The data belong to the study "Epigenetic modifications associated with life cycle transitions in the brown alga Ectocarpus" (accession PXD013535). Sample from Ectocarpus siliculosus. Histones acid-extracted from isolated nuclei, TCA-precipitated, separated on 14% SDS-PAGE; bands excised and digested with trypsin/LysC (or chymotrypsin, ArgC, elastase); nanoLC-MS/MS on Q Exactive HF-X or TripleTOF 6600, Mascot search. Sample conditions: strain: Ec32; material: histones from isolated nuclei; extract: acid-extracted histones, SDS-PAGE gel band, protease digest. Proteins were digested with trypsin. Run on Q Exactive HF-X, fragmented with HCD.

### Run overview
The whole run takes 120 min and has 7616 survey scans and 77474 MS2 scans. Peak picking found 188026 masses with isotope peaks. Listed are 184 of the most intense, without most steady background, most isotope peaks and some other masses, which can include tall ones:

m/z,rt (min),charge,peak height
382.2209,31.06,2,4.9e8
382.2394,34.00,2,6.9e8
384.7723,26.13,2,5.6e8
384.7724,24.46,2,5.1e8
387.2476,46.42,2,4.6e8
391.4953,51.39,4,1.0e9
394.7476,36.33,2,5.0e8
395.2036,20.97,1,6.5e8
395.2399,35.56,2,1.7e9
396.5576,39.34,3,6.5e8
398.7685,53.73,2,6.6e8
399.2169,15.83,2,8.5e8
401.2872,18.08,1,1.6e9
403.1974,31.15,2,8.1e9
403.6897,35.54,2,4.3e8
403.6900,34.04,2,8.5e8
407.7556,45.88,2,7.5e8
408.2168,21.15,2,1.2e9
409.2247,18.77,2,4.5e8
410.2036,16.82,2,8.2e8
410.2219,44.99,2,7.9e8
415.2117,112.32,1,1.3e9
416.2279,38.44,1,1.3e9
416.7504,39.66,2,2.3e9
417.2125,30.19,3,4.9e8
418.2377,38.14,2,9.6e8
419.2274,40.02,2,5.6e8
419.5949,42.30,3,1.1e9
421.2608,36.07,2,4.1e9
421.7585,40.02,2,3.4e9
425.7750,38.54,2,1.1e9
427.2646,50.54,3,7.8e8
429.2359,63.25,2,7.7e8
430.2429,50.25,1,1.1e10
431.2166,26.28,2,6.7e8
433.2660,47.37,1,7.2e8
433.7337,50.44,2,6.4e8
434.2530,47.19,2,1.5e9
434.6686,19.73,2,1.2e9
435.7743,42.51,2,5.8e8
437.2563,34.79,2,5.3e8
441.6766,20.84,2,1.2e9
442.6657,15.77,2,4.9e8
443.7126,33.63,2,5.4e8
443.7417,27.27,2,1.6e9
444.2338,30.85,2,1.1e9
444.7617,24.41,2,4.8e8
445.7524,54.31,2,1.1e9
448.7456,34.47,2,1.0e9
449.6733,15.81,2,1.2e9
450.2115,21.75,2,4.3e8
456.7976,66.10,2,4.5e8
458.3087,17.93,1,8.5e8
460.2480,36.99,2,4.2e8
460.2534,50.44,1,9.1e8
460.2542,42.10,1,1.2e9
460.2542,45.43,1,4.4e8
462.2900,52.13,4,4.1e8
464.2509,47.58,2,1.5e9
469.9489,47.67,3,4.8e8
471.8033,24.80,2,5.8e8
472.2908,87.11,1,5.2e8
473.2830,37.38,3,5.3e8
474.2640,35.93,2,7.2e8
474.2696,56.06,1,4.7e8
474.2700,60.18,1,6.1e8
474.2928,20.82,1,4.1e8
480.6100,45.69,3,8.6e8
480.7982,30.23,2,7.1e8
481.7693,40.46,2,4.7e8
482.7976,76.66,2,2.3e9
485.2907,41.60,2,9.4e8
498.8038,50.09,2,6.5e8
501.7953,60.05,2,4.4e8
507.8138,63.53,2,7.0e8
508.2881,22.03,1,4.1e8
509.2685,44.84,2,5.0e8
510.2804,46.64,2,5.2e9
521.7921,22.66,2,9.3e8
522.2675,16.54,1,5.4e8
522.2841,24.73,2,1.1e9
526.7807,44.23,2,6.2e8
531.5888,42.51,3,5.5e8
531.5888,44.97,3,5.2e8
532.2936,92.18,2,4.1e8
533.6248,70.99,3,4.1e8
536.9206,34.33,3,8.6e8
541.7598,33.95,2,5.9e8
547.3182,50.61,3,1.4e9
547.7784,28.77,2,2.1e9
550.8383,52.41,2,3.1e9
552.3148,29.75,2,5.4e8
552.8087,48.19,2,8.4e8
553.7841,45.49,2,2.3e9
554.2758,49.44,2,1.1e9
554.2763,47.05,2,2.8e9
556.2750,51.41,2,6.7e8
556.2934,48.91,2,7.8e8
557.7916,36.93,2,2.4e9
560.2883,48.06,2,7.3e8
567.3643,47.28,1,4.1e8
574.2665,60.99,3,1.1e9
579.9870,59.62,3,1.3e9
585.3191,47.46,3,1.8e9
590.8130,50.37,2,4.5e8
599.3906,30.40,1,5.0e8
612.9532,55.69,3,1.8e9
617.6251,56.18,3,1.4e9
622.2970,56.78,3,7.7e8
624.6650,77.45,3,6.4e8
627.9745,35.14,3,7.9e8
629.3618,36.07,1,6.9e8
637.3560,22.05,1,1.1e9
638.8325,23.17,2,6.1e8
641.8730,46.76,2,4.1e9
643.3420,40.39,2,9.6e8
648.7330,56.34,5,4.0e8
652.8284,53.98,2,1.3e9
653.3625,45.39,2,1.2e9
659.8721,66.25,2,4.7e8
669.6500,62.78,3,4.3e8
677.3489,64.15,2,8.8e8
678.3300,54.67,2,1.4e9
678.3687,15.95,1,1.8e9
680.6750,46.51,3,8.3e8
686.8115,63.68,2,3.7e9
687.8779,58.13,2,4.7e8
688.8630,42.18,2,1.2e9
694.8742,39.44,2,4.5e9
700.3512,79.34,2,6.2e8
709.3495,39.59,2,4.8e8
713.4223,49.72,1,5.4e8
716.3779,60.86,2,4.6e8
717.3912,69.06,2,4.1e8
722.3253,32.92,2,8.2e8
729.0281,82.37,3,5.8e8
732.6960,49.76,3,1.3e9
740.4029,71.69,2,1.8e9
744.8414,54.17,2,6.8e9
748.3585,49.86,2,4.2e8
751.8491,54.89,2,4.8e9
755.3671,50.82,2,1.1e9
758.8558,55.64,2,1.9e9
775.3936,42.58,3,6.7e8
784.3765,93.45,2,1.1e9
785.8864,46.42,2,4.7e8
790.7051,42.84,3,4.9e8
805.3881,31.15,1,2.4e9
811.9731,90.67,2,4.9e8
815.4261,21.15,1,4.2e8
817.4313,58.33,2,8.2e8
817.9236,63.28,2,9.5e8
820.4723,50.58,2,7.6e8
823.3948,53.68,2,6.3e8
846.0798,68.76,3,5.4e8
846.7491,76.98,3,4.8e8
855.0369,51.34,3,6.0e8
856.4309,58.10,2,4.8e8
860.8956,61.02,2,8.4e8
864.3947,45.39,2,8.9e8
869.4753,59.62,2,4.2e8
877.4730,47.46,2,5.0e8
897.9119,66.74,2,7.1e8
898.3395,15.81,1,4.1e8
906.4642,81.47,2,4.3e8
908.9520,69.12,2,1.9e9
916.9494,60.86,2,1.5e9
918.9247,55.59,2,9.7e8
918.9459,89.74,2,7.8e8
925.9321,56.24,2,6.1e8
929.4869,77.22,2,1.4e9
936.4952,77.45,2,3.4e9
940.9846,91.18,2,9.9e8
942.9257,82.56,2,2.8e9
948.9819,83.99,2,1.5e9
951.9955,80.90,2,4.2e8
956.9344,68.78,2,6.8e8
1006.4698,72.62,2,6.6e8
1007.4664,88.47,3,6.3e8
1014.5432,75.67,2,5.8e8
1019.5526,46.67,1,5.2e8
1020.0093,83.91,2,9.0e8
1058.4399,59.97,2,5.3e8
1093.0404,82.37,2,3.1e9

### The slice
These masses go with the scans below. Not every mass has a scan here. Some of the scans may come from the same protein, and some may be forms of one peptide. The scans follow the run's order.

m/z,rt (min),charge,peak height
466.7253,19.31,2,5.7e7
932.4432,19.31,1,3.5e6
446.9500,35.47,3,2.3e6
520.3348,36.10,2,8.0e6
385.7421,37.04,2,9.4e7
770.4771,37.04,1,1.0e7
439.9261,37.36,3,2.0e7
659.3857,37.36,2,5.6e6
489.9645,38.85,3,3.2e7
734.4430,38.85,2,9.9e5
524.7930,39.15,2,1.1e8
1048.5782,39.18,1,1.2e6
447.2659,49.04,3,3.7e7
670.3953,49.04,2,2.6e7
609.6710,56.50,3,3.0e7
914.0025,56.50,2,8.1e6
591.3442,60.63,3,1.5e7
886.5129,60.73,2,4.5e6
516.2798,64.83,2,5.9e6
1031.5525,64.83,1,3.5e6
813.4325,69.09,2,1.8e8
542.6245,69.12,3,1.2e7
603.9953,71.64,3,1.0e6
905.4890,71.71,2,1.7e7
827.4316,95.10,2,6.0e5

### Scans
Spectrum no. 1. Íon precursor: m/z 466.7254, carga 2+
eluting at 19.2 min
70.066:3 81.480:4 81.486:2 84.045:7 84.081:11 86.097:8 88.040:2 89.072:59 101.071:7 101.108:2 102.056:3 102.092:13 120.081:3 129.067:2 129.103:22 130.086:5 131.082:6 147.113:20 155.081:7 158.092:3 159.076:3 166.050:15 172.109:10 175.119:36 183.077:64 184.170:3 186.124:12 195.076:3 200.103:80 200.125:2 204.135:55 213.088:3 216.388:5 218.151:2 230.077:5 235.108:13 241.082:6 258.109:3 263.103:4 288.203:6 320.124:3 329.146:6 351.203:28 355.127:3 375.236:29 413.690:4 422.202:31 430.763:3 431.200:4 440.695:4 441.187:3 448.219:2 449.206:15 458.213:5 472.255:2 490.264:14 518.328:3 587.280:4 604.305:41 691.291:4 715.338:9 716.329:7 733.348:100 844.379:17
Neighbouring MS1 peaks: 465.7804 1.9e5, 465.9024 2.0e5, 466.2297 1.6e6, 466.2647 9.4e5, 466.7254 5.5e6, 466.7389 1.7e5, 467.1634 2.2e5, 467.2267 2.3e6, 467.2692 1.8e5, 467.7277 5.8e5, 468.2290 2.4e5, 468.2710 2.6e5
Possible sequences: {"AQENDSIR": 0.99}
Source protein: 60S ribosomal protein L7 (Esi_0103_0025, D8LCF0)
Interpreted peaks: y1 (175.12); y2 (288.20); y3 (375.24); y4 (490.26); y5 (604.31); y6 (733.35); b2 (200.10); b3 (329.15); y1-NH3 (158.09); y4-H2O (472.26); y5-NH3 (587.28); y6-H2O (715.34); y7-NH3 (844.38); y7-H2O++ (422.20); b2-NH3 (183.08); a2 (172.11); prec-NH3++ (458.21); int. ND (230.08); int. QE (258.11); imm E-H2O (84.05); imm L/I (86.10); imm D (88.04); imm Q (101.07); imm E (102.06)

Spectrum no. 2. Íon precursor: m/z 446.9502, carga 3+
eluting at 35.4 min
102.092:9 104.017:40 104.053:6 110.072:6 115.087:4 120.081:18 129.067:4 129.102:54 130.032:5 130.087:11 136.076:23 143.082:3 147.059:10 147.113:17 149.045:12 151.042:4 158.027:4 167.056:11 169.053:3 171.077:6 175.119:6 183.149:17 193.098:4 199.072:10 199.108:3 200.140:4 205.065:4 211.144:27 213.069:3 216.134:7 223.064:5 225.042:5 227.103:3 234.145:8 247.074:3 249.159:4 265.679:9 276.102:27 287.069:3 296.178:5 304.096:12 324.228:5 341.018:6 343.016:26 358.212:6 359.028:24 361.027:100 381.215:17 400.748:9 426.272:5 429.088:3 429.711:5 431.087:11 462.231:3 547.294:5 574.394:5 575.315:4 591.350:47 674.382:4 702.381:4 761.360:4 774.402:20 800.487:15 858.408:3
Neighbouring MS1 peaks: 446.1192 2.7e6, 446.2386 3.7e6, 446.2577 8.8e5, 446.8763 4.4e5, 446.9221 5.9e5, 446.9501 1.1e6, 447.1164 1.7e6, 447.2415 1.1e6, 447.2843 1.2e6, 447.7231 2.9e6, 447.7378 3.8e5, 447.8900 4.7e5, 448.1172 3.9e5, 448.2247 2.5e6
Possible sequences: {"SKPIIPESVLKK": 0.80, "none of these": 0.20}
Source protein: 60S ribosomal protein L7 (Esi_0103_0025, D8LCF0), if the peptide is right
Interpreted peaks: y1 (147.11); y5 (574.39); y7 (800.49); y7++ (400.75); b2 (216.13); b4 (426.27); y1-H2O (129.10); y1-NH3 (130.09); b2-NH3 (199.11)

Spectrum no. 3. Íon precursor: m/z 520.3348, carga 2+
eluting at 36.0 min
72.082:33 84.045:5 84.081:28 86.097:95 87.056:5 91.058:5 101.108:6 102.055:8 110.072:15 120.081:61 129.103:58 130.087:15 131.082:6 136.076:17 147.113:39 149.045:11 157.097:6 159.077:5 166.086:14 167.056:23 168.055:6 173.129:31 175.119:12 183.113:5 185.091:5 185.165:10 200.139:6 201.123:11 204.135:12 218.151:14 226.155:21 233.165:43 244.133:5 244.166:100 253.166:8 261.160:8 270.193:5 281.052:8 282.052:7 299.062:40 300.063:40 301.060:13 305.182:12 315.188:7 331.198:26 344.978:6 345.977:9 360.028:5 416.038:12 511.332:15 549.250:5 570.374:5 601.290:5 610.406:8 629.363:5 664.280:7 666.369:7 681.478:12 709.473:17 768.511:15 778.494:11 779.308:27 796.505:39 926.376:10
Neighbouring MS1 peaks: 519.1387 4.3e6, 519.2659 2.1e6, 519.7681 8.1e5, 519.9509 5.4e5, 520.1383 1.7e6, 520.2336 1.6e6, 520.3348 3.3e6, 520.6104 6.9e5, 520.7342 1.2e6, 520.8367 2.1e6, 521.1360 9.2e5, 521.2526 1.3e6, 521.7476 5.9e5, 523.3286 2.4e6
Possible sequences: {"IRGIIGVSPK": 0.99}
Source protein: 60S ribosomal protein L7 (Esi_0103_0025, D8LCF0)
Interpreted peaks: y1 (147.11); y2 (244.17); y3 (331.20); b2 (270.19); b6 (610.41); b7 (709.47); b8 (796.51); y1-H2O (129.10); y1-NH3 (130.09); y2-H2O (226.16); b2-NH3 (253.17); b8-H2O (778.49); a7 (681.48); a8 (768.51); prec-H2O++ (511.33); imm V (72.08); imm K-NH3 (84.08); imm L/I (86.10); imm K (101.11)
Another precursor seems to contribute: LFDDDETGK, 2+, precursor 520.23. Ions: y2 (204.14); b2 (261.16); y3 (305.18); y5 (549.25); y6 (664.28); y7 (779.31); y8 (926.38)

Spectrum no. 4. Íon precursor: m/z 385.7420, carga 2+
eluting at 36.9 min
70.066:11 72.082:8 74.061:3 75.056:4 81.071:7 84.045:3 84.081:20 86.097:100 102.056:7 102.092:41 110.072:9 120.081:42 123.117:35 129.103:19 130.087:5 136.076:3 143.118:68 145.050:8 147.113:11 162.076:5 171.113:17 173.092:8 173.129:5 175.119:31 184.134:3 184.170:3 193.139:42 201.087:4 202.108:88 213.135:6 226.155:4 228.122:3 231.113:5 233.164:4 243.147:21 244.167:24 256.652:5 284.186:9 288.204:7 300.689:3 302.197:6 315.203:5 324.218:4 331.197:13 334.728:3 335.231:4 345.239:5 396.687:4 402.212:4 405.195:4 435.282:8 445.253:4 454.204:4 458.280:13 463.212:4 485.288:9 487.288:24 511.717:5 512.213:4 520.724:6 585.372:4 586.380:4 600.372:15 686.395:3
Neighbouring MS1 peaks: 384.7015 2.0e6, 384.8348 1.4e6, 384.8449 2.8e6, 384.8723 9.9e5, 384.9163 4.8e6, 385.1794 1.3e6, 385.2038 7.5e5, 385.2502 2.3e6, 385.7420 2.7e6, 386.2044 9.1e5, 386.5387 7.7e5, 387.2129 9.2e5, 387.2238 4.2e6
Against scan 3, this peptide measures about 269.19 Da lighter. The peaks in common include that scan's y1, y2 and y3.
Possible sequences: {"GIIGVSPK": 0.98}
Source protein: 60S ribosomal protein L7 (Esi_0103_0025, D8LCF0)
Interpreted peaks: y1 (147.11); y2 (244.17); y3 (331.20); y5 (487.29); y6 (600.37); y6++ (300.69); b2 (171.11); y1-H2O (129.10); y1-NH3 (130.09); y2-H2O (226.16); a2 (143.12); imm P (70.07); imm V (72.08); imm K-NH3 (84.08); imm L/I (86.10)

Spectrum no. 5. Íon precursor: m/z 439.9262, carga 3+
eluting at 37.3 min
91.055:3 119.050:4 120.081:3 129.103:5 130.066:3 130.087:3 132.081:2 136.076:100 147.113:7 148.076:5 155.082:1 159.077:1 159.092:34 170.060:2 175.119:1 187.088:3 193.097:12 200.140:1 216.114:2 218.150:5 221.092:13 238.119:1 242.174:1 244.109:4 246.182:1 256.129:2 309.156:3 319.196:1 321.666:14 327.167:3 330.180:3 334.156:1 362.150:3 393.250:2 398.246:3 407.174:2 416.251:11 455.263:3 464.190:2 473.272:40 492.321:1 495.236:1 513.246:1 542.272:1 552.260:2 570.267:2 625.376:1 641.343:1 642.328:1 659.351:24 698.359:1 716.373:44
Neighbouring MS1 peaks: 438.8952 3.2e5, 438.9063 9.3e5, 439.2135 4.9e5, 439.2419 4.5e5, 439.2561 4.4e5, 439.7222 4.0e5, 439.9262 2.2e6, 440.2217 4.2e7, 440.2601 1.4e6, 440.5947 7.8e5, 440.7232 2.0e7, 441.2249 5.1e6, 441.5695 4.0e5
Possible sequences: {"LRQINNSVFVK": 0.90}
Source protein: 60S ribosomal protein L7 (Esi_0103_0025, D8LCF0)
Interpreted peaks: y1 (147.11); y2 (246.18); y3 (393.25); y4 (492.32); b3 (398.25); b5 (625.38); y1-H2O (129.10); y1-NH3 (130.09); imm F (120.08)
Another precursor seems to contribute: YGWGPTAK, 2+, precursor 440.22. Ions: y2 (218.15); b2 (221.09); y3 (319.20); b3 (407.17); y4 (416.25); b4 (464.19); y5 (473.27); y6 (659.35); y7 (716.37)

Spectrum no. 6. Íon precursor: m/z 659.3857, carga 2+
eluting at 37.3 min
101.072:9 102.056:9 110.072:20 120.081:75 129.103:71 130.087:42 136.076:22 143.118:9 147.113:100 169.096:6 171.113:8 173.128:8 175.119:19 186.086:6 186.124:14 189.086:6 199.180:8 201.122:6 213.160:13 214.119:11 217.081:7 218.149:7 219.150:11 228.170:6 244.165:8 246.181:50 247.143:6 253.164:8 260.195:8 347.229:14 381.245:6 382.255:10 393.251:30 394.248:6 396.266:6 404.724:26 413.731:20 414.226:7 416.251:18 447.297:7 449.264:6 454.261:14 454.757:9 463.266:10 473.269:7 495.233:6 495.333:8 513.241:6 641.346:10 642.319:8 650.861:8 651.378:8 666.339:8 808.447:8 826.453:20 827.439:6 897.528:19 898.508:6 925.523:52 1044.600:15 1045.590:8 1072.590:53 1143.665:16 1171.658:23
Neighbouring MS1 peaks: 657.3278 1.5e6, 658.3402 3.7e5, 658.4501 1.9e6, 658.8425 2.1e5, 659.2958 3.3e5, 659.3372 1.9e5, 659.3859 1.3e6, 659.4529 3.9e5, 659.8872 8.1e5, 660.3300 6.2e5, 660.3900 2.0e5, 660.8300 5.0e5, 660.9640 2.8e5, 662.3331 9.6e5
Same neutral mass as scan 5, at another charge and at about the same time. Shared peaks include scan 5's y1, y2 and y3.
Possible sequences: {"LRQINNSVFVK": 0.90}
Source protein: 60S ribosomal protein L7 (Esi_0103_0025, D8LCF0)
Interpreted peaks: y1 (147.11); y2 (246.18); y3 (393.25); b7 (826.45); b7++ (413.73); b8 (925.52); b8++ (463.27); b9 (1072.59); b10 (1171.66); y1-H2O (129.10); y1-NH3 (130.09); y2-H2O (228.17); b2-NH3 (253.16); b7-H2O (808.45); b7-H2O++ (404.72); b8-H2O++ (454.26); b8-NH3++ (454.76); a8 (897.53); a9 (1044.60); a10 (1143.67); int. VF-CO (219.15); int. VF (247.14); imm Q (101.07); imm F (120.08)

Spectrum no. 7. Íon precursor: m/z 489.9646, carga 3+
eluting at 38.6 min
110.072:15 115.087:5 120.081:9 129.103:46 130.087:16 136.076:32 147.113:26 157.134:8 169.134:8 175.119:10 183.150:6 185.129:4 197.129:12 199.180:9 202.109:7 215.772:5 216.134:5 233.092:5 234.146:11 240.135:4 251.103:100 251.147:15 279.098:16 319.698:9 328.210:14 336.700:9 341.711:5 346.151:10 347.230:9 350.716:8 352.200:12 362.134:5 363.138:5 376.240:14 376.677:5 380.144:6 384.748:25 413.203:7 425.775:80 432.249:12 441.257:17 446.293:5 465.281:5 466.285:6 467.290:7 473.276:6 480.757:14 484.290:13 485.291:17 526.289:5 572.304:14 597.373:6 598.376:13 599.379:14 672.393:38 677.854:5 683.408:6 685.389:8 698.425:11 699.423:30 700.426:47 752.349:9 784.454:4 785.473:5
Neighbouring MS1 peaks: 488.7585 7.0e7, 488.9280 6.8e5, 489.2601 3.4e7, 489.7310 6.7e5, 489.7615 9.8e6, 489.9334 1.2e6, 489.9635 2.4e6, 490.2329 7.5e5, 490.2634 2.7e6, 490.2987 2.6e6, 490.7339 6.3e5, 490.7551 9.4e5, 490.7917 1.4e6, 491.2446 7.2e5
Possible sequences: {"KESKPIIPESVLK": 0.85, "none of these": 0.15}
Source protein: 60S ribosomal protein L7 (Esi_0103_0025, D8LCF0)
Interpreted peaks: y1 (147.11); y4 (446.29); y6 (672.39); y6++ (336.70); y7 (785.47); b4 (473.28); b6 (683.41); y1-H2O (129.10); y1-NH3 (130.09); b2-H2O (240.14); prec-NH3+++ (484.29)

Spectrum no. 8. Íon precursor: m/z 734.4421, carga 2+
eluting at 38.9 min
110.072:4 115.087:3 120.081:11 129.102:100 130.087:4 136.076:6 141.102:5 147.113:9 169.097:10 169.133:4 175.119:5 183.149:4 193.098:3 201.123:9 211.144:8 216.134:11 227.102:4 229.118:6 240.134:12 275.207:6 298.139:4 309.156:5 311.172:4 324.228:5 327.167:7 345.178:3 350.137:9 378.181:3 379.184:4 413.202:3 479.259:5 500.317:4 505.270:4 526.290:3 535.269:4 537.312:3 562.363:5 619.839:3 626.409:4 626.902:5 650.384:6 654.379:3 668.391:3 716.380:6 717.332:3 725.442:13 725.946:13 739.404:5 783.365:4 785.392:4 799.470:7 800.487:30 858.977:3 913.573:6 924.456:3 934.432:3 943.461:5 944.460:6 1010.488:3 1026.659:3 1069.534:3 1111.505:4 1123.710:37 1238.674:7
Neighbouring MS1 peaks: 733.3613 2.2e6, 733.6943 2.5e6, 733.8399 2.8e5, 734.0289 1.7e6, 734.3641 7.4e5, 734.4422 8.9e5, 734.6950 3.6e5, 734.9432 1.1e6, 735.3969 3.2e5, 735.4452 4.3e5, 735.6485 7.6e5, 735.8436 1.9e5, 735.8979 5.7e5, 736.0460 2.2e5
Possible sequences: {"ESKPIIPESVLKK": 0.99}
Source protein: 60S ribosomal protein L7 (Esi_0103_0025, D8LCF0)
Interpreted peaks: y1 (147.11); y2 (275.21); y7 (800.49); y8 (913.57); y9 (1026.66); y10 (1123.71); y10++ (562.36); y11++ (626.41); b3 (345.18); b6 (668.39); y1-H2O (129.10); y1-NH3 (130.09); b3-H2O (327.17); b6-H2O (650.38); prec-H2O++ (725.44); int. PII (324.23); int. PESV (413.20); int. PESVL (526.29); int. PESVLK (654.38); prec-H2O++ iso1 (725.95)

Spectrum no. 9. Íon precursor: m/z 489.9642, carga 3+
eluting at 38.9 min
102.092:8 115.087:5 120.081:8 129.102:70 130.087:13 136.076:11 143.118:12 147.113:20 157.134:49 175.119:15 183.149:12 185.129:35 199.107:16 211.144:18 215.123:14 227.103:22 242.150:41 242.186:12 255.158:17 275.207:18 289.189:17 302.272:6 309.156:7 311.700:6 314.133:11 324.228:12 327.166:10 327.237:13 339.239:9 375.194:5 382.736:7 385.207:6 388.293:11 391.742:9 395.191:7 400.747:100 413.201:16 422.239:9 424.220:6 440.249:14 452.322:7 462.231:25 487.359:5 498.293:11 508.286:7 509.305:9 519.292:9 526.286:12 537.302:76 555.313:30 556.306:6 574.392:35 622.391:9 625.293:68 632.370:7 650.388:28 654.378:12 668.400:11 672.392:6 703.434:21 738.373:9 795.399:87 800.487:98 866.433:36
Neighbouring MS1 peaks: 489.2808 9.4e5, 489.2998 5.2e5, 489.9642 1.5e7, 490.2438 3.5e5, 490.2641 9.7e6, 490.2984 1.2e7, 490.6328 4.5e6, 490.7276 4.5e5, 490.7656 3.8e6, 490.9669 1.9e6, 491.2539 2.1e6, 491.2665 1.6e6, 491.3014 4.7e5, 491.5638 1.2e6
The same neutral mass as scan 8, at another charge and at about the same time. Shared peaks include that scan's b6, y1, y2 and y7.
Possible sequences: {"ESKPIIPESVLKK": 0.99}
Source protein: 60S ribosomal protein L7 (Esi_0103_0025, D8LCF0)
Interpreted peaks: y1 (147.11); y2 (275.21); y3 (388.29); y4 (487.36); y5 (574.39); y6 (703.43); y7 (800.49); y7++ (400.75); b5 (555.31); b6 (668.40); y1-H2O (129.10); y1-NH3 (130.09); y7-H2O++ (391.74); b3-H2O (327.17); b4-H2O (424.22); b5-H2O (537.30); b6-H2O (650.39); int. PES (314.13); int. PII (324.23); int. KPI (339.24); int. PESV (413.20); int. KPII (452.32); int. PESVL (526.29); int. PESVLK (654.38)
Another precursor seems to contribute: LAGLYSAER, 2+, precursor 490.26. Ions: y1 (175.12); b2 (185.13); b3 (242.15); y4 (462.23); y5 (625.29); y6 (738.37); y7 (795.40); y8 (866.43)

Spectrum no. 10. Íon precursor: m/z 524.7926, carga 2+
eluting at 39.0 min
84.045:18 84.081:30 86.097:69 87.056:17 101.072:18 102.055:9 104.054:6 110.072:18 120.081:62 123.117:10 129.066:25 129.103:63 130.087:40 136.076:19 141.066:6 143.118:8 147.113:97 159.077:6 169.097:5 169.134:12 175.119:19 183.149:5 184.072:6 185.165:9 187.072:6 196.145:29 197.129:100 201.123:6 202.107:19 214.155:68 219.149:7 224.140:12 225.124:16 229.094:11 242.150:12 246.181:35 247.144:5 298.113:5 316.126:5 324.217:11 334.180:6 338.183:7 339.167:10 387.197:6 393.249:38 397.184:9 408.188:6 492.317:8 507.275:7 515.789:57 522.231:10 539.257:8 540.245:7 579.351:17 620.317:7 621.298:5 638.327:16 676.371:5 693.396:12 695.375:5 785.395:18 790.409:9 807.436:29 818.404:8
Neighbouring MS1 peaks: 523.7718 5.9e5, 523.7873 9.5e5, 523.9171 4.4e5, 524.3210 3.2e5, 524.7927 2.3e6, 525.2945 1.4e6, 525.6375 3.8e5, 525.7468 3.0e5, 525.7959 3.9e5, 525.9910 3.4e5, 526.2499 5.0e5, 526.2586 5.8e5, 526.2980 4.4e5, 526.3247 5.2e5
Against scan 5, this peptide measures about 269.19 Da lighter. Recurring here: scan 5's y1, y2, y3 and y4.
Possible sequences: {"QINNSVFVK": 0.99}
Source protein: 60S ribosomal protein L7 (Esi_0103_0025, D8LCF0)
Interpreted peaks: y1 (147.11); y2 (246.18); y3 (393.25); y4 (492.32); y5 (579.35); y6 (693.40); y7 (807.44); b2 (242.15); y1-H2O (129.10); y1-NH3 (130.09); y6-NH3 (676.37); y7-NH3 (790.41); b2-H2O (224.14); b2-NH3 (225.12); b3-H2O (338.18); b3-NH3 (339.17); b5-H2O (539.26); b5-NH3 (540.25); b6-H2O (638.33); b7-H2O (785.40); a1 (101.07); a2 (214.16); prec-H2O++ (515.79); int. VF-CO (219.15); int. NN (229.09); int. VF (247.14); int. NNS-H2O (298.11); int. NNS (316.13); imm Q-NH3 (84.05); imm K-NH3 (84.08); imm L/I (86.10); imm N (87.06); imm F (120.08)

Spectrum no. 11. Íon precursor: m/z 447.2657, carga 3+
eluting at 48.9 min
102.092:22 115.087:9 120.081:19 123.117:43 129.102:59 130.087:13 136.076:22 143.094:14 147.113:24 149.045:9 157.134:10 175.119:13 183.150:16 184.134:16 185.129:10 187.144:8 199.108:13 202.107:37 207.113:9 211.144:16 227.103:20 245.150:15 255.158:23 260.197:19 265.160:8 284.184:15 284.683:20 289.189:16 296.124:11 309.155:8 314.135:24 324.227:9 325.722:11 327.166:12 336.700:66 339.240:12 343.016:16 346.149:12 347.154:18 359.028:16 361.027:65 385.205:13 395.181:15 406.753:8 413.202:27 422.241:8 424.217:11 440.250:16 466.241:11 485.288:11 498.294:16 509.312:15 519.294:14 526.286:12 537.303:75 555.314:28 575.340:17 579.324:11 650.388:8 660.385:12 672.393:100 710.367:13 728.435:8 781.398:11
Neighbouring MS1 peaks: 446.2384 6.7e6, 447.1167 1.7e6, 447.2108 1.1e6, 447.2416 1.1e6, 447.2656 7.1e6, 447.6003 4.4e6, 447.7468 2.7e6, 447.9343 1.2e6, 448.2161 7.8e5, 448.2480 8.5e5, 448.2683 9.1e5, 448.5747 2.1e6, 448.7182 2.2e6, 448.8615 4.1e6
Compared with scan 9, the neutral mass is about 128.10 Da lighter. Recurring here: scan 9's b5 and y1. Shifted by that mass, divided by the ion's charge: that scan's y3 to 260.20 (y2 here), y6 to 575.34 (y5 here), y7 to 672.39 (y6 here), y7++ to 336.70 (y6++ here).
Possible sequences: {"ESKPIIPESVLK": 0.90}
Source protein: 60S ribosomal protein L7 (Esi_0103_0025, D8LCF0)
Interpreted peaks: y1 (147.11); y2 (260.20); y5 (575.34); y6 (672.39); y6++ (336.70); b5 (555.31); y1-H2O (129.10); y1-NH3 (130.09); b3-H2O (327.17); b4-H2O (424.22); b5-H2O (537.30); b6-H2O (650.39); int. PES-H2O (296.12); int. PES (314.14); int. PII (324.23); int. KPI (339.24); int. PESV (413.20); int. PESVL (526.29)

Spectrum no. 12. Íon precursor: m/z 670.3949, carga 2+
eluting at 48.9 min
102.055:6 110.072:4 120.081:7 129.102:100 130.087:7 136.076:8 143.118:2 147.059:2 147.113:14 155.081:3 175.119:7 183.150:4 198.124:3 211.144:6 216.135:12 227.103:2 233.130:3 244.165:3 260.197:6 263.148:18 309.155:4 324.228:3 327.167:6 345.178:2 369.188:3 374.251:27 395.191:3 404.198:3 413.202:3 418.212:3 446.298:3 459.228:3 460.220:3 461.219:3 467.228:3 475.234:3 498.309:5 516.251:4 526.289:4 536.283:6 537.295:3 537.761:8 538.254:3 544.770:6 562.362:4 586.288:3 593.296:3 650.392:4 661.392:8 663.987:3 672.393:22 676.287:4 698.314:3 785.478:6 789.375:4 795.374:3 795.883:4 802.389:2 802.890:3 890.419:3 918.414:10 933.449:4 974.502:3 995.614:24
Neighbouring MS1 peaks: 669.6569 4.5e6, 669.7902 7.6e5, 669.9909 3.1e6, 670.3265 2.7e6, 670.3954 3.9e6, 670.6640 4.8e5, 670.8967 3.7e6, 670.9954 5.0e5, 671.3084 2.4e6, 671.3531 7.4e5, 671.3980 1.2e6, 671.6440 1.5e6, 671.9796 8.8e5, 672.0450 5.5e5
The same neutral mass as scan 11, at another charge and at about the same time. Shared peaks include scan 11's y1, y2 and y6.
Possible sequences: {"ESKPIIPESVLK": 0.99}
Source protein: 60S ribosomal protein L7 (Esi_0103_0025, D8LCF0)
Interpreted peaks: y1 (147.11); y2 (260.20); y4 (446.30); y6 (672.39); y7 (785.48); y9 (995.61); y9++ (498.31); y10++ (562.36); b3 (345.18); y1-H2O (129.10); y1-NH3 (130.09); b3-H2O (327.17); b6-H2O (650.39); a1 (102.06); prec-H2O++ (661.39); int. PII (324.23); int. PESV (413.20); int. PESVL (526.29)

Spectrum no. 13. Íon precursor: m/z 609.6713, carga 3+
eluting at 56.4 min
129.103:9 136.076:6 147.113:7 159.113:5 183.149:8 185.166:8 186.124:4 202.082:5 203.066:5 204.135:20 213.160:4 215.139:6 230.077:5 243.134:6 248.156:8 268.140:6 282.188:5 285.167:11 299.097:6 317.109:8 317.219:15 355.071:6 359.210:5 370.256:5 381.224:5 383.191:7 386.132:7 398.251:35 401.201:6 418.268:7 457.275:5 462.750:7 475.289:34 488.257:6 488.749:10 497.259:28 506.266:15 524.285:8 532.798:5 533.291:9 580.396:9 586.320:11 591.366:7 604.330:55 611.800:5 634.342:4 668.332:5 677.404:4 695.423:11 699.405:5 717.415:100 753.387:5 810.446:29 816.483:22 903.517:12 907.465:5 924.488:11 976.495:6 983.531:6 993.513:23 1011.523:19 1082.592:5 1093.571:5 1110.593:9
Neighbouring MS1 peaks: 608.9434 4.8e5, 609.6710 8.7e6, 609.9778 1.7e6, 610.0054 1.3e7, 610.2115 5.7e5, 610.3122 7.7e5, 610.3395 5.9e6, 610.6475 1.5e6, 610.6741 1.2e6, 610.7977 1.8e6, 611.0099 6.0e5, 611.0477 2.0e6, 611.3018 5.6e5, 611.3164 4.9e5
Possible sequences: {"QRIPISDNSVIEGTLGK": 0.99}
Source protein: 60S ribosomal protein L7 (Esi_0103_0025, D8LCF0)
Interpreted peaks: y1 (147.11); y2 (204.14); y3 (317.22); y3++ (159.11); y4 (418.27); y5 (475.29); y6 (604.33); y7 (717.42); y7++ (359.21); y8 (816.48); y9 (903.52); b2 (285.17); b3 (398.25); b4++ (248.16); b6 (695.42); b7 (810.45); b8 (924.49); b8++ (462.75); b9 (1011.52); b9++ (506.27); b10 (1110.59); y1-H2O (129.10); y2-H2O (186.12); y5-H2O (457.28); y6-H2O (586.32); y7-H2O (699.41); b2-NH3 (268.14); b3-NH3 (381.22); b5-NH3 (591.37); b6-H2O (677.40); b8-NH3 (907.47); b9-H2O (993.51); b9-H2O++ (497.26); b10-NH3 (1093.57); a3 (370.26); a9 (983.53); a10 (1082.59); int. VI-CO (185.17); int. NS (202.08); int. SD (203.07); int. VI (213.16); int. TL (215.14); int. DN (230.08); int. IE (243.13); int. SDN-H2O (299.10); int. SDN (317.11); int. IEGT (401.20)

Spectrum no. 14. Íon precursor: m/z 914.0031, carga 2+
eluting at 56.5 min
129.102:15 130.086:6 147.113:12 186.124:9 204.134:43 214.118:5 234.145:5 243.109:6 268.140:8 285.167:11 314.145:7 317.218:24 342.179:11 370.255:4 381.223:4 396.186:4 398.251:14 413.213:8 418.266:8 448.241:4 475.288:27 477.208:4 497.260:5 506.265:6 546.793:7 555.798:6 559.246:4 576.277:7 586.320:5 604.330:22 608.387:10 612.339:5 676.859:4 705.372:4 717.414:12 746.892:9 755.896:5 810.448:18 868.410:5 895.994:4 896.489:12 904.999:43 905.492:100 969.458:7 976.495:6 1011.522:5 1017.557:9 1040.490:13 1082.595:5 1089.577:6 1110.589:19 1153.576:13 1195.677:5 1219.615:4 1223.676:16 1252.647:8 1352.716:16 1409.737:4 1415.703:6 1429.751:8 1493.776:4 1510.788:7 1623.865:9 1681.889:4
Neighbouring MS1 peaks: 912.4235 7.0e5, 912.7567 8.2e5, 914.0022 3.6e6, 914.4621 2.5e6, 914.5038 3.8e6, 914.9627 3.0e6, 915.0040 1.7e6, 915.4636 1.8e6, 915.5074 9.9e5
The same neutral mass as scan 13, in a different charge state and at about the same time. The peaks in common include that scan's b10, y1, y2, y3, y4, y5, y6 and y7.
Possible sequences: {"QRIPISDNSVIEGTLGK": 0.98}
Source protein: 60S ribosomal protein L7 (Esi_0103_0025, D8LCF0)
Interpreted peaks: y1 (147.11); y2 (204.13); y3 (317.22); y4 (418.27); y5 (475.29); y6 (604.33); y7 (717.41); y10 (1017.56); y12 (1219.62); y14 (1429.75); b2 (285.17); b3 (398.25); b5 (608.39); b7 (810.45); b9 (1011.52); b9++ (506.27); b10 (1110.59); b10++ (555.80); b11 (1223.68); b11++ (612.34); b12 (1352.72); b12++ (676.86); b13 (1409.74); b13++ (705.37); b14 (1510.79); b14++ (755.90); b15 (1623.87); y1-H2O (129.10); y1-NH3 (130.09); y2-H2O (186.12); y6-H2O (586.32); b2-NH3 (268.14); b3-NH3 (381.22); b9-H2O++ (497.26); b10-H2O++ (546.79); b14-H2O++ (746.89); a3 (370.26); a10 (1082.60); a11 (1195.68); prec-H2O++ (905.00); prec-NH3++ (905.49)
Another precursor seems to contribute: VNQAYVIATSM(+15.99)SVDVSK, 2+, precursor 914.46. Ions: b2 (214.12); y2 (234.15); b3 (342.18); b4 (413.21); y4 (448.24); b5 (576.28); y8 (868.41); y9 (969.46); y10 (1040.49); y11 (1153.58); y12 (1252.65); y13 (1415.70)

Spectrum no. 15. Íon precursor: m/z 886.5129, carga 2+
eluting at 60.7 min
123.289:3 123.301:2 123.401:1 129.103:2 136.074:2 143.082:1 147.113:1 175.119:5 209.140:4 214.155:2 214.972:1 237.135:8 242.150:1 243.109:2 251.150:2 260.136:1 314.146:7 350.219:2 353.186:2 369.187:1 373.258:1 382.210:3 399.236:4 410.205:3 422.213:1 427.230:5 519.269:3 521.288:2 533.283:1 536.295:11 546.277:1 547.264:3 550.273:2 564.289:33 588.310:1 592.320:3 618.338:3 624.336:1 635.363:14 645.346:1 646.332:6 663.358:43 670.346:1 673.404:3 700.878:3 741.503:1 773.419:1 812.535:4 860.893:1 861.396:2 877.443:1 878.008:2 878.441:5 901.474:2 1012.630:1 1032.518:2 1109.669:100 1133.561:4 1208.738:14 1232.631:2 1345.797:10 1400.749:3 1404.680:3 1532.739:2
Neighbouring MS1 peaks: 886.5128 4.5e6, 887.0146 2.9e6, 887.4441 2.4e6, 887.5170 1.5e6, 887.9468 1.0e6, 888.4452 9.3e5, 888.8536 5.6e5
Possible sequences: {"AAGNIHVPAEAGVVIVVR": 0.99}
Source protein: 60S ribosomal protein L7 (Esi_0103_0025, D8LCF0)
Interpreted peaks: y1 (175.12); y3 (373.26); y7 (741.50); y8 (812.54); y11 (1109.67); y12 (1208.74); y13 (1345.80); y13++ (673.40); b2 (143.08); b4 (314.15); b5 (427.23); b6 (564.29); b7 (663.36); b5-NH3 (410.21); b6-H2O (546.28); b6-NH3 (547.26); b7-H2O (645.35); b7-NH3 (646.33); a5 (399.24); a6 (536.30); a7 (635.36); prec-NH3++ (878.01); int. HV-CO (209.14); int. HV (237.14); int. AGN (243.11); int. IH (251.15); int. IHV (350.22); int. GNIH (422.21)

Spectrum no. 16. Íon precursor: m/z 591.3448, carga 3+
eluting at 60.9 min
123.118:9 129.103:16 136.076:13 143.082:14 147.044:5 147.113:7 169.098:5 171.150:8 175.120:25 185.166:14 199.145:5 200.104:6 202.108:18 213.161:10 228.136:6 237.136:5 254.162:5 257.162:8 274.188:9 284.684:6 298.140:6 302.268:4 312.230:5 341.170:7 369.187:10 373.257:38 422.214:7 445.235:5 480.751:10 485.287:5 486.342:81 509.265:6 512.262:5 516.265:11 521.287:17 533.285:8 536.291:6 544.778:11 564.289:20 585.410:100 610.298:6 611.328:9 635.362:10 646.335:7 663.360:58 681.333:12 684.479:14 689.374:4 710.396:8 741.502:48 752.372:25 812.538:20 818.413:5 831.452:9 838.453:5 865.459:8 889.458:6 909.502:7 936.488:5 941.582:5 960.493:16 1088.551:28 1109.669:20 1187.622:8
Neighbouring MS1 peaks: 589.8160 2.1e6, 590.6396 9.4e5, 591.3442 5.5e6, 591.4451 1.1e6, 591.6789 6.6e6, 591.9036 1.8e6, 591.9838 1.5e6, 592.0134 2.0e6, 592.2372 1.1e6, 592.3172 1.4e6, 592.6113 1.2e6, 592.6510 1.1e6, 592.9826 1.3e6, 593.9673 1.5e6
Same neutral mass as scan 15, at another charge and at about the same time. Shared peaks include that scan's b2, b6, b7, y1, y3, y7, y8 and y11.
Possible sequences: {"AAGNIHVPAEAGVVIVVR": 0.99}
Source protein: 60S ribosomal protein L7 (Esi_0103_0025, D8LCF0)
Interpreted peaks: y1 (175.12); y2 (274.19); y3 (373.26); y4 (486.34); y5 (585.41); y6 (684.48); y7 (741.50); y8 (812.54); y9 (941.58); y11 (1109.67); b2 (143.08); b3 (200.10); b6 (564.29); b7 (663.36); b9 (831.45); b10 (960.49); b10++ (480.75); b11++ (516.27); b12 (1088.55); b12++ (544.78); b13 (1187.62); y2-NH3 (257.16); b7-NH3 (646.34); a7 (635.36); int. PA (169.10); int. VV-CO (171.15); int. VI-CO (185.17); int. VV (199.15); int. VI (213.16); int. NI (228.14); int. HV (237.14); int. PAE (298.14); int. VVI (312.23); int. GNIH (422.21)

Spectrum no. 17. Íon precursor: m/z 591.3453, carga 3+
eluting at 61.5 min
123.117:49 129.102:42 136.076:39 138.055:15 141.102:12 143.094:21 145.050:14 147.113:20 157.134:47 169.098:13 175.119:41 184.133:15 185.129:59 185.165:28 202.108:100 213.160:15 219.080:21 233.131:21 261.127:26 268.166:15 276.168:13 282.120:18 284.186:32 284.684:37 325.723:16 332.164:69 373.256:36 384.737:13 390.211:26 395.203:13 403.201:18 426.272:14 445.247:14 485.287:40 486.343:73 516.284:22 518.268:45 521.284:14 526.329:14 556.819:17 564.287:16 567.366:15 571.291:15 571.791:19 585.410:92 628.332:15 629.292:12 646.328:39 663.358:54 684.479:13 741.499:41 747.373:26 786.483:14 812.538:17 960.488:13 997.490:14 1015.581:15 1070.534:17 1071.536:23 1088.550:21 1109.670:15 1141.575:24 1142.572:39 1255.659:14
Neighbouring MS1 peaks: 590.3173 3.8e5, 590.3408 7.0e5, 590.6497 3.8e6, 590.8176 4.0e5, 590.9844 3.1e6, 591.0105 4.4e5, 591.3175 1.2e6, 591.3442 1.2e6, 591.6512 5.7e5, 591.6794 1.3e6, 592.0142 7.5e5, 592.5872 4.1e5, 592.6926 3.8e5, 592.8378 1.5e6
The same precursor as scan 16. The peaks in common include scan 16's y1, y3, y4, y5, y6, y7, y8 and y11.
Possible sequences: {"AAGNIHVPAEAGVVIVVR": 0.99}
Source protein: 60S ribosomal protein L7 (Esi_0103_0025, D8LCF0)
Interpreted peaks: y1 (175.12); y3 (373.26); y4 (486.34); y5 (585.41); y6 (684.48); y7 (741.50); y8 (812.54); y11 (1109.67); b6 (564.29); b7 (663.36); b10 (960.49); b12 (1088.55); b7-NH3 (646.33); b12-H2O (1070.53); int. VPA (268.17)

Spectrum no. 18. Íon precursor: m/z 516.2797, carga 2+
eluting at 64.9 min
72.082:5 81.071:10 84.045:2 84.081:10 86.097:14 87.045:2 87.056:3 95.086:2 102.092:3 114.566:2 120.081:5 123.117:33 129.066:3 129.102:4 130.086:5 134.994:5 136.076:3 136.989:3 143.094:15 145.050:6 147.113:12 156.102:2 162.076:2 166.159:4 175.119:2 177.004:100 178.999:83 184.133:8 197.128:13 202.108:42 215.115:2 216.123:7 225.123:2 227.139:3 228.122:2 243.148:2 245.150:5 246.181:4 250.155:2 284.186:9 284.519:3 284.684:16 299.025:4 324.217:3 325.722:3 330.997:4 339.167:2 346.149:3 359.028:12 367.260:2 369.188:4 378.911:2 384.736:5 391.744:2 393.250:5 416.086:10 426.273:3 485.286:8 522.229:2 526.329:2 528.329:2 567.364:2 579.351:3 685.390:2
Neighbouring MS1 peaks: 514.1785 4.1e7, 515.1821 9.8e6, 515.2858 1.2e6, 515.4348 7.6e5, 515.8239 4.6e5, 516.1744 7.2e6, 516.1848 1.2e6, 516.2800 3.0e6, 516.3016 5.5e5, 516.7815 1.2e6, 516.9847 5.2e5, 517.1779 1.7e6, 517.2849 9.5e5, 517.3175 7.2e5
Compared with scan 10, this peptide measures about 17.03 Da lighter. Shared peaks include that scan's y1, y2, y3 and y5. Moved by the same mass: that scan's b2 to 225.12.
Possible sequences: {"(-17.03)-QINNSVFVK": 0.90}
Source protein: 60S ribosomal protein L7 (Esi_0103_0025, D8LCF0)
Interpreted peaks: y1 (147.11); y2 (246.18); y3 (393.25); y5 (579.35); b2 (225.12); b3 (339.17); y1-H2O (129.10); y1-NH3 (130.09); b5-H2O (522.23); a1 (84.05); a2 (197.13); imm V (72.08); imm K-NH3 (84.08); imm L/I (86.10); imm N (87.06); imm F (120.08)

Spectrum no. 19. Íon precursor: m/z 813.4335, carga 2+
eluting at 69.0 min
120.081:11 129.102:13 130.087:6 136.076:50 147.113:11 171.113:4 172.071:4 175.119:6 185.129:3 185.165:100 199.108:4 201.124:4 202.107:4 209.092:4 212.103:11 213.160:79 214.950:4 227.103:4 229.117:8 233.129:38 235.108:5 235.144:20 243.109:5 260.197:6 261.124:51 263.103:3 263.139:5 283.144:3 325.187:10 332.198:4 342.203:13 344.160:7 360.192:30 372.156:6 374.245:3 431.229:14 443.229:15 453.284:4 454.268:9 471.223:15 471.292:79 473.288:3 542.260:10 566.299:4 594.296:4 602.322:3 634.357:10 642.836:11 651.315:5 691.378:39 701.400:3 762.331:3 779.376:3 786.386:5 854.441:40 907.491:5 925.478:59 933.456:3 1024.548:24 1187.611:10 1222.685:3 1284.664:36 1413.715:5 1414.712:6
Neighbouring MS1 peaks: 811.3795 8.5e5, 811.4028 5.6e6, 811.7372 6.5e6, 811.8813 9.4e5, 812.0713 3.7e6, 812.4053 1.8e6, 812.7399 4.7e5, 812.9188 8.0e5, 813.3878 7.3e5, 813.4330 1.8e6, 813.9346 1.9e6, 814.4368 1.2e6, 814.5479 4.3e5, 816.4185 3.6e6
Possible sequences: {"LVEPYVAYGYPNLK": 0.99}
Source protein: 60S ribosomal protein L7 (Esi_0103_0025, D8LCF0)
Interpreted peaks: y1 (147.11); y2 (260.20); y4 (471.29); y5 (634.36); y6 (691.38); y7 (854.44); y8 (925.48); y9 (1024.55); y10 (1187.61); y11 (1284.66); y11++ (642.84); y12 (1413.72); b2 (213.16); b3 (342.20); b5 (602.32); y1-H2O (129.10); y1-NH3 (130.09); y4-H2O (453.28); y4-NH3 (454.27); a2 (185.17); int. VA (171.11); int. EP-CO (199.11); int. VE-CO (201.12); int. EP-H2O (209.09); int. PN (212.10); int. EP (227.10); int. VE (229.12); int. PY-CO (233.13); int. AY (235.11); int. YV-CO (235.14); int. PY (261.12); int. YV (263.14); int. PNL (325.19); int. PYV (360.19); int. PYVA (431.23); int. PYVAY (594.30); int. PYVAYG (651.32); imm Y (136.08); y12 iso1 (1414.71)

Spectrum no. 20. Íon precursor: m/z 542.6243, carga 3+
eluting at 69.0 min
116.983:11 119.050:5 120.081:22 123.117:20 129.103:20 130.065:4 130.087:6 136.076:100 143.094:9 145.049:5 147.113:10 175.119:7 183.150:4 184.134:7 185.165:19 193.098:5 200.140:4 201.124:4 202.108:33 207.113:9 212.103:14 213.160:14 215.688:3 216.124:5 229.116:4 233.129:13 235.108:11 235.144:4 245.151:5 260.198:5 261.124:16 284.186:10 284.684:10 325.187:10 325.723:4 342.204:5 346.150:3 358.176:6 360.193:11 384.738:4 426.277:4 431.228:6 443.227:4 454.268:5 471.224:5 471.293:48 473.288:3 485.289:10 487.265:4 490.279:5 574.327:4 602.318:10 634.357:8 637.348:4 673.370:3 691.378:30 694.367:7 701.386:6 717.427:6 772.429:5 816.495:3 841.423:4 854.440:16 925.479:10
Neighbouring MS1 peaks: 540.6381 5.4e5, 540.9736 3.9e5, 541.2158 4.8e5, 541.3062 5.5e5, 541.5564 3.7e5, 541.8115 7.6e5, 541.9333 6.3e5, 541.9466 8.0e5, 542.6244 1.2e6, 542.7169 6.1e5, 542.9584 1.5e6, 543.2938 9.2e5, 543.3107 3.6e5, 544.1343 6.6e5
The same neutral mass as scan 19, in a different charge state and at about the same time. Recurring here: that scan's b5, y1, y2, y4, y5, y6, y7 and y8.
Possible sequences: {"LVEPYVAYGYPNLK": 0.99}
Source protein: 60S ribosomal protein L7 (Esi_0103_0025, D8LCF0)
Interpreted peaks: y1 (147.11); y2 (260.20); y4 (471.29); y5 (634.36); y6 (691.38); y7 (854.44); y8 (925.48); b2 (213.16); b3 (342.20); b5 (602.32); b6 (701.39); b7 (772.43); y1-H2O (129.10); y1-NH3 (130.09); y4-NH3 (454.27); a2 (185.17); a5 (574.33); int. AY-CO (207.11); int. PN (212.10); int. PY-CO (233.13); int. AY (235.11); int. PY (261.12); int. PNL (325.19); int. PYV (360.19); int. PYVA (431.23); imm Y (136.08)

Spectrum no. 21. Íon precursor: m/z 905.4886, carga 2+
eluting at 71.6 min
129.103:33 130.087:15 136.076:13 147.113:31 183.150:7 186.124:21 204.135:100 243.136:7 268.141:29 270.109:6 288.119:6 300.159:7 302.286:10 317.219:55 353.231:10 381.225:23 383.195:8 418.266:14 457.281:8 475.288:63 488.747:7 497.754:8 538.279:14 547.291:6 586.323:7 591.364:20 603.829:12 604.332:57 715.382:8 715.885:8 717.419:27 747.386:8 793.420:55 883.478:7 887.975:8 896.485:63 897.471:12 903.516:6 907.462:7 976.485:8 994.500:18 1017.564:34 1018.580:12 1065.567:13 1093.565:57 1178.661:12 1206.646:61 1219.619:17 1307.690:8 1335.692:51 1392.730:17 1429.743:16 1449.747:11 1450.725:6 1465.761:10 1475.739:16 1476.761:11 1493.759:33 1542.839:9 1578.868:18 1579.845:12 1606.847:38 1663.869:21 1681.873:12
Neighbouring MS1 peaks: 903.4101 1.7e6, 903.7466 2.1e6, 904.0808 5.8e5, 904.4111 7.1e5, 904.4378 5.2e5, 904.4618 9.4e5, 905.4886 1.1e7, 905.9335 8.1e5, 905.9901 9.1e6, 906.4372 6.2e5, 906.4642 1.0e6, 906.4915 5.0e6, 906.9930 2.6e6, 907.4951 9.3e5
Compared with scan 14, this peptide measures about 17.03 Da lighter. Shared peaks include that scan's y2, y3, y4, y5, y6, y7, y10 and y12. Shifted by that mass: scan 14's b2 to 268.14, b3 to 381.23, b5 to 591.36, b7 to 793.42, b9 to 994.50.
Possible sequences: {"(-17.03)-QRIPISDNSVIEGTLGK": 0.99}
Source protein: 60S ribosomal protein L7 (Esi_0103_0025, D8LCF0)
Interpreted peaks: y1 (147.11); y2 (204.14); y3 (317.22); y4 (418.27); y5 (475.29); y6 (604.33); y7 (717.42); y9 (903.52); y10 (1017.56); y12 (1219.62); y14++ (715.38); y15 (1542.84); b2 (268.14); b3 (381.23); b5 (591.36); b7 (793.42); b8 (907.46); b9 (994.50); b9++ (497.75); b10 (1093.57); b10++ (547.29); b11 (1206.65); b11++ (603.83); b12 (1335.69); b14 (1493.76); b14++ (747.39); b15 (1606.85); b16 (1663.87); y1-H2O (129.10); y1-NH3 (130.09); y2-H2O (186.12); y5-H2O (457.28); y6-H2O (586.32); b9-H2O (976.49); b9-H2O++ (488.75); b10-H2O++ (538.28); a3 (353.23); a10 (1065.57); a11 (1178.66); a12 (1307.69); a14 (1465.76); prec-H2O++ (896.49); int. IE (243.14); int. EGT-H2O (270.11); int. EGT (288.12); int. IEG (300.16); y14++ iso1 (715.89)

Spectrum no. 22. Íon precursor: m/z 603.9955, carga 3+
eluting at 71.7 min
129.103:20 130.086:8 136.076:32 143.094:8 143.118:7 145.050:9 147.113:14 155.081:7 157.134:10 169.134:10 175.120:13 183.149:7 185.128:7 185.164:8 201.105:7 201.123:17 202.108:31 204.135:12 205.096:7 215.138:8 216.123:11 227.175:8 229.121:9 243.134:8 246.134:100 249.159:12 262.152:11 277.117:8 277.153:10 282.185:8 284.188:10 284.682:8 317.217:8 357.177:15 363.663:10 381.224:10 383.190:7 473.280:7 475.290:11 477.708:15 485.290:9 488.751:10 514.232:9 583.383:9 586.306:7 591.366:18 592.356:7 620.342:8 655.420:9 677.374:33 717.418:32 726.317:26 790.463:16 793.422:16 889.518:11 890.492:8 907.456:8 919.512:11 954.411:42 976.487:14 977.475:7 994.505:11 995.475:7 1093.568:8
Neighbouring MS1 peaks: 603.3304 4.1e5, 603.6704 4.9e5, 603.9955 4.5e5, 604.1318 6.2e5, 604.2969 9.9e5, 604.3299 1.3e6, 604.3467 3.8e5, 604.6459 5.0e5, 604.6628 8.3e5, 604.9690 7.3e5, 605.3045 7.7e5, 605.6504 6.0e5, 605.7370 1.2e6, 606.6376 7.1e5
The same neutral mass as scan 21, in a different charge state and at about the same time. The peaks in common include that scan's b8, b9, b10, y1, y2, y3, y5 and y7.
Possible sequences: {"(-17.03)-QRIPISDNSVIEGTLGK": 0.99}
Source protein: 60S ribosomal protein L7 (Esi_0103_0025, D8LCF0)
Interpreted peaks: y1 (147.11); y2 (204.14); y3 (317.22); y5 (475.29); y7 (717.42); b3 (381.22); b5 (591.37); b7 (793.42); b8 (907.46); b9 (994.51); b10 (1093.57); y1-H2O (129.10); y1-NH3 (130.09); y4-NH3++ (201.12); b9-H2O (976.49); b9-NH3 (977.48); b9-H2O++ (488.75)

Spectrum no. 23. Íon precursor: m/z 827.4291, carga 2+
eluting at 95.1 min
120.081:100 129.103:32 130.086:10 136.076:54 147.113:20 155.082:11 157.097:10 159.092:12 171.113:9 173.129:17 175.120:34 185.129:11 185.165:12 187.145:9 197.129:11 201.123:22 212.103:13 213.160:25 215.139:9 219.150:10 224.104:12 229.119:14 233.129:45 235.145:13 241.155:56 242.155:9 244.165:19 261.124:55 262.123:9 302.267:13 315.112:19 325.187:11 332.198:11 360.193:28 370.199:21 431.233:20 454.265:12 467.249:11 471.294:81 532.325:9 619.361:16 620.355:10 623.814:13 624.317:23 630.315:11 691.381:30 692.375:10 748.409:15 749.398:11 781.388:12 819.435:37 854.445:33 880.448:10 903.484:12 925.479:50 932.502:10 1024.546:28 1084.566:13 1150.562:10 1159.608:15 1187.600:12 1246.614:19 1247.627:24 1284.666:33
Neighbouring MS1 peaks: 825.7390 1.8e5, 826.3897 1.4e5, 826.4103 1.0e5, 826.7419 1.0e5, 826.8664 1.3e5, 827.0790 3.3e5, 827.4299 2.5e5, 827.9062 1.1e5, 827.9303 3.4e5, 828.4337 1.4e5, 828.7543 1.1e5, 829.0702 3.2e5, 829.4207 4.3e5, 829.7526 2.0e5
Against scan 19, the neutral mass is about 27.99 Da heavier. Recurring here: scan 19's y1, y4, y6, y7, y8, y9 and y11. Moved by the same mass: that scan's b2 to 241.16, b3 to 370.20, b5 to 630.32.
Possible sequences: {"(+27.99)-LVEPYVAYGYPNLK": 0.85, "none of these": 0.15}
Source protein: 60S ribosomal protein L7 (Esi_0103_0025, D8LCF0)
Interpreted peaks: y1 (147.11); y4 (471.29); y6 (691.38); y7 (854.45); y8 (925.48); y9 (1024.55); y11 (1284.67); b2 (241.16); b3 (370.20); b4 (467.25); b5 (630.32); y1-H2O (129.10); y1-NH3 (130.09); y4-NH3 (454.27); a2 (213.16); int. PNL (325.19); int. PYV (360.19); int. PYVA (431.23); imm Y (136.08)

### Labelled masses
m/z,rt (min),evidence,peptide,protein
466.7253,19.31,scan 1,AQENDSIR,60S ribosomal protein L7 (D8LCF0)
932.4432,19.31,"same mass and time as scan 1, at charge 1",AQENDSIR,60S ribosomal protein L7 (D8LCF0)
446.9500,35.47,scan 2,SKPIIPESVLKK (uncertain),"60S ribosomal protein L7 (D8LCF0), if the peptide is right"
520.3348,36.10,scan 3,IRGIIGVSPK,60S ribosomal protein L7 (D8LCF0)
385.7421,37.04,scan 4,GIIGVSPK,60S ribosomal protein L7 (D8LCF0)
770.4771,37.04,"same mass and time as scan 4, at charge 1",GIIGVSPK,60S ribosomal protein L7 (D8LCF0)
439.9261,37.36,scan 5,LRQINNSVFVK,60S ribosomal protein L7 (D8LCF0)
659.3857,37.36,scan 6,LRQINNSVFVK,60S ribosomal protein L7 (D8LCF0)
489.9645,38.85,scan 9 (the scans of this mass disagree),ESKPIIPESVLKK,60S ribosomal protein L7 (D8LCF0)
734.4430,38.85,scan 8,ESKPIIPESVLKK,60S ribosomal protein L7 (D8LCF0)
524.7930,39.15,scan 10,QINNSVFVK,60S ribosomal protein L7 (D8LCF0)
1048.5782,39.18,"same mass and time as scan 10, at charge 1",QINNSVFVK,60S ribosomal protein L7 (D8LCF0)
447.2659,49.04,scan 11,ESKPIIPESVLK,60S ribosomal protein L7 (D8LCF0)
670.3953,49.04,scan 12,ESKPIIPESVLK,60S ribosomal protein L7 (D8LCF0)
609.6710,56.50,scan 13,QRIPISDNSVIEGTLGK,60S ribosomal protein L7 (D8LCF0)
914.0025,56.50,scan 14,QRIPISDNSVIEGTLGK,60S ribosomal protein L7 (D8LCF0)
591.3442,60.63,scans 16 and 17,AAGNIHVPAEAGVVIVVR,60S ribosomal protein L7 (D8LCF0)
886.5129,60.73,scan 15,AAGNIHVPAEAGVVIVVR,60S ribosomal protein L7 (D8LCF0)
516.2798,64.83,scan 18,(-17.03)-QINNSVFVK,60S ribosomal protein L7 (D8LCF0)
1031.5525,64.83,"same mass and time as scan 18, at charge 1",(-17.03)-QINNSVFVK,60S ribosomal protein L7 (D8LCF0)
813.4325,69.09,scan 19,LVEPYVAYGYPNLK,60S ribosomal protein L7 (D8LCF0)
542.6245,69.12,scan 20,LVEPYVAYGYPNLK,60S ribosomal protein L7 (D8LCF0)
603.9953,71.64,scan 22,(-17.03)-QRIPISDNSVIEGTLGK,60S ribosomal protein L7 (D8LCF0)
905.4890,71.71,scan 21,(-17.03)-QRIPISDNSVIEGTLGK,60S ribosomal protein L7 (D8LCF0)
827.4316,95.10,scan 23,(+27.99)-LVEPYVAYGYPNLK,60S ribosomal protein L7 (D8LCF0)

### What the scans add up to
- Scans 1, 3, 4, 5, 6, 7, 8, 9, 10, 11, 12, 13, 14, 15, 16, 17, 18, 19, 20, 21, 22 and 23: 11 peptides of 60S ribosomal protein L7 (Esi_0103_0025, D8LCF0). These scans cover residues 7-20, 62-69, 76-103, 113-123, 134-147 and 164-180 of its 247 residues. Scan 2 may belong here too.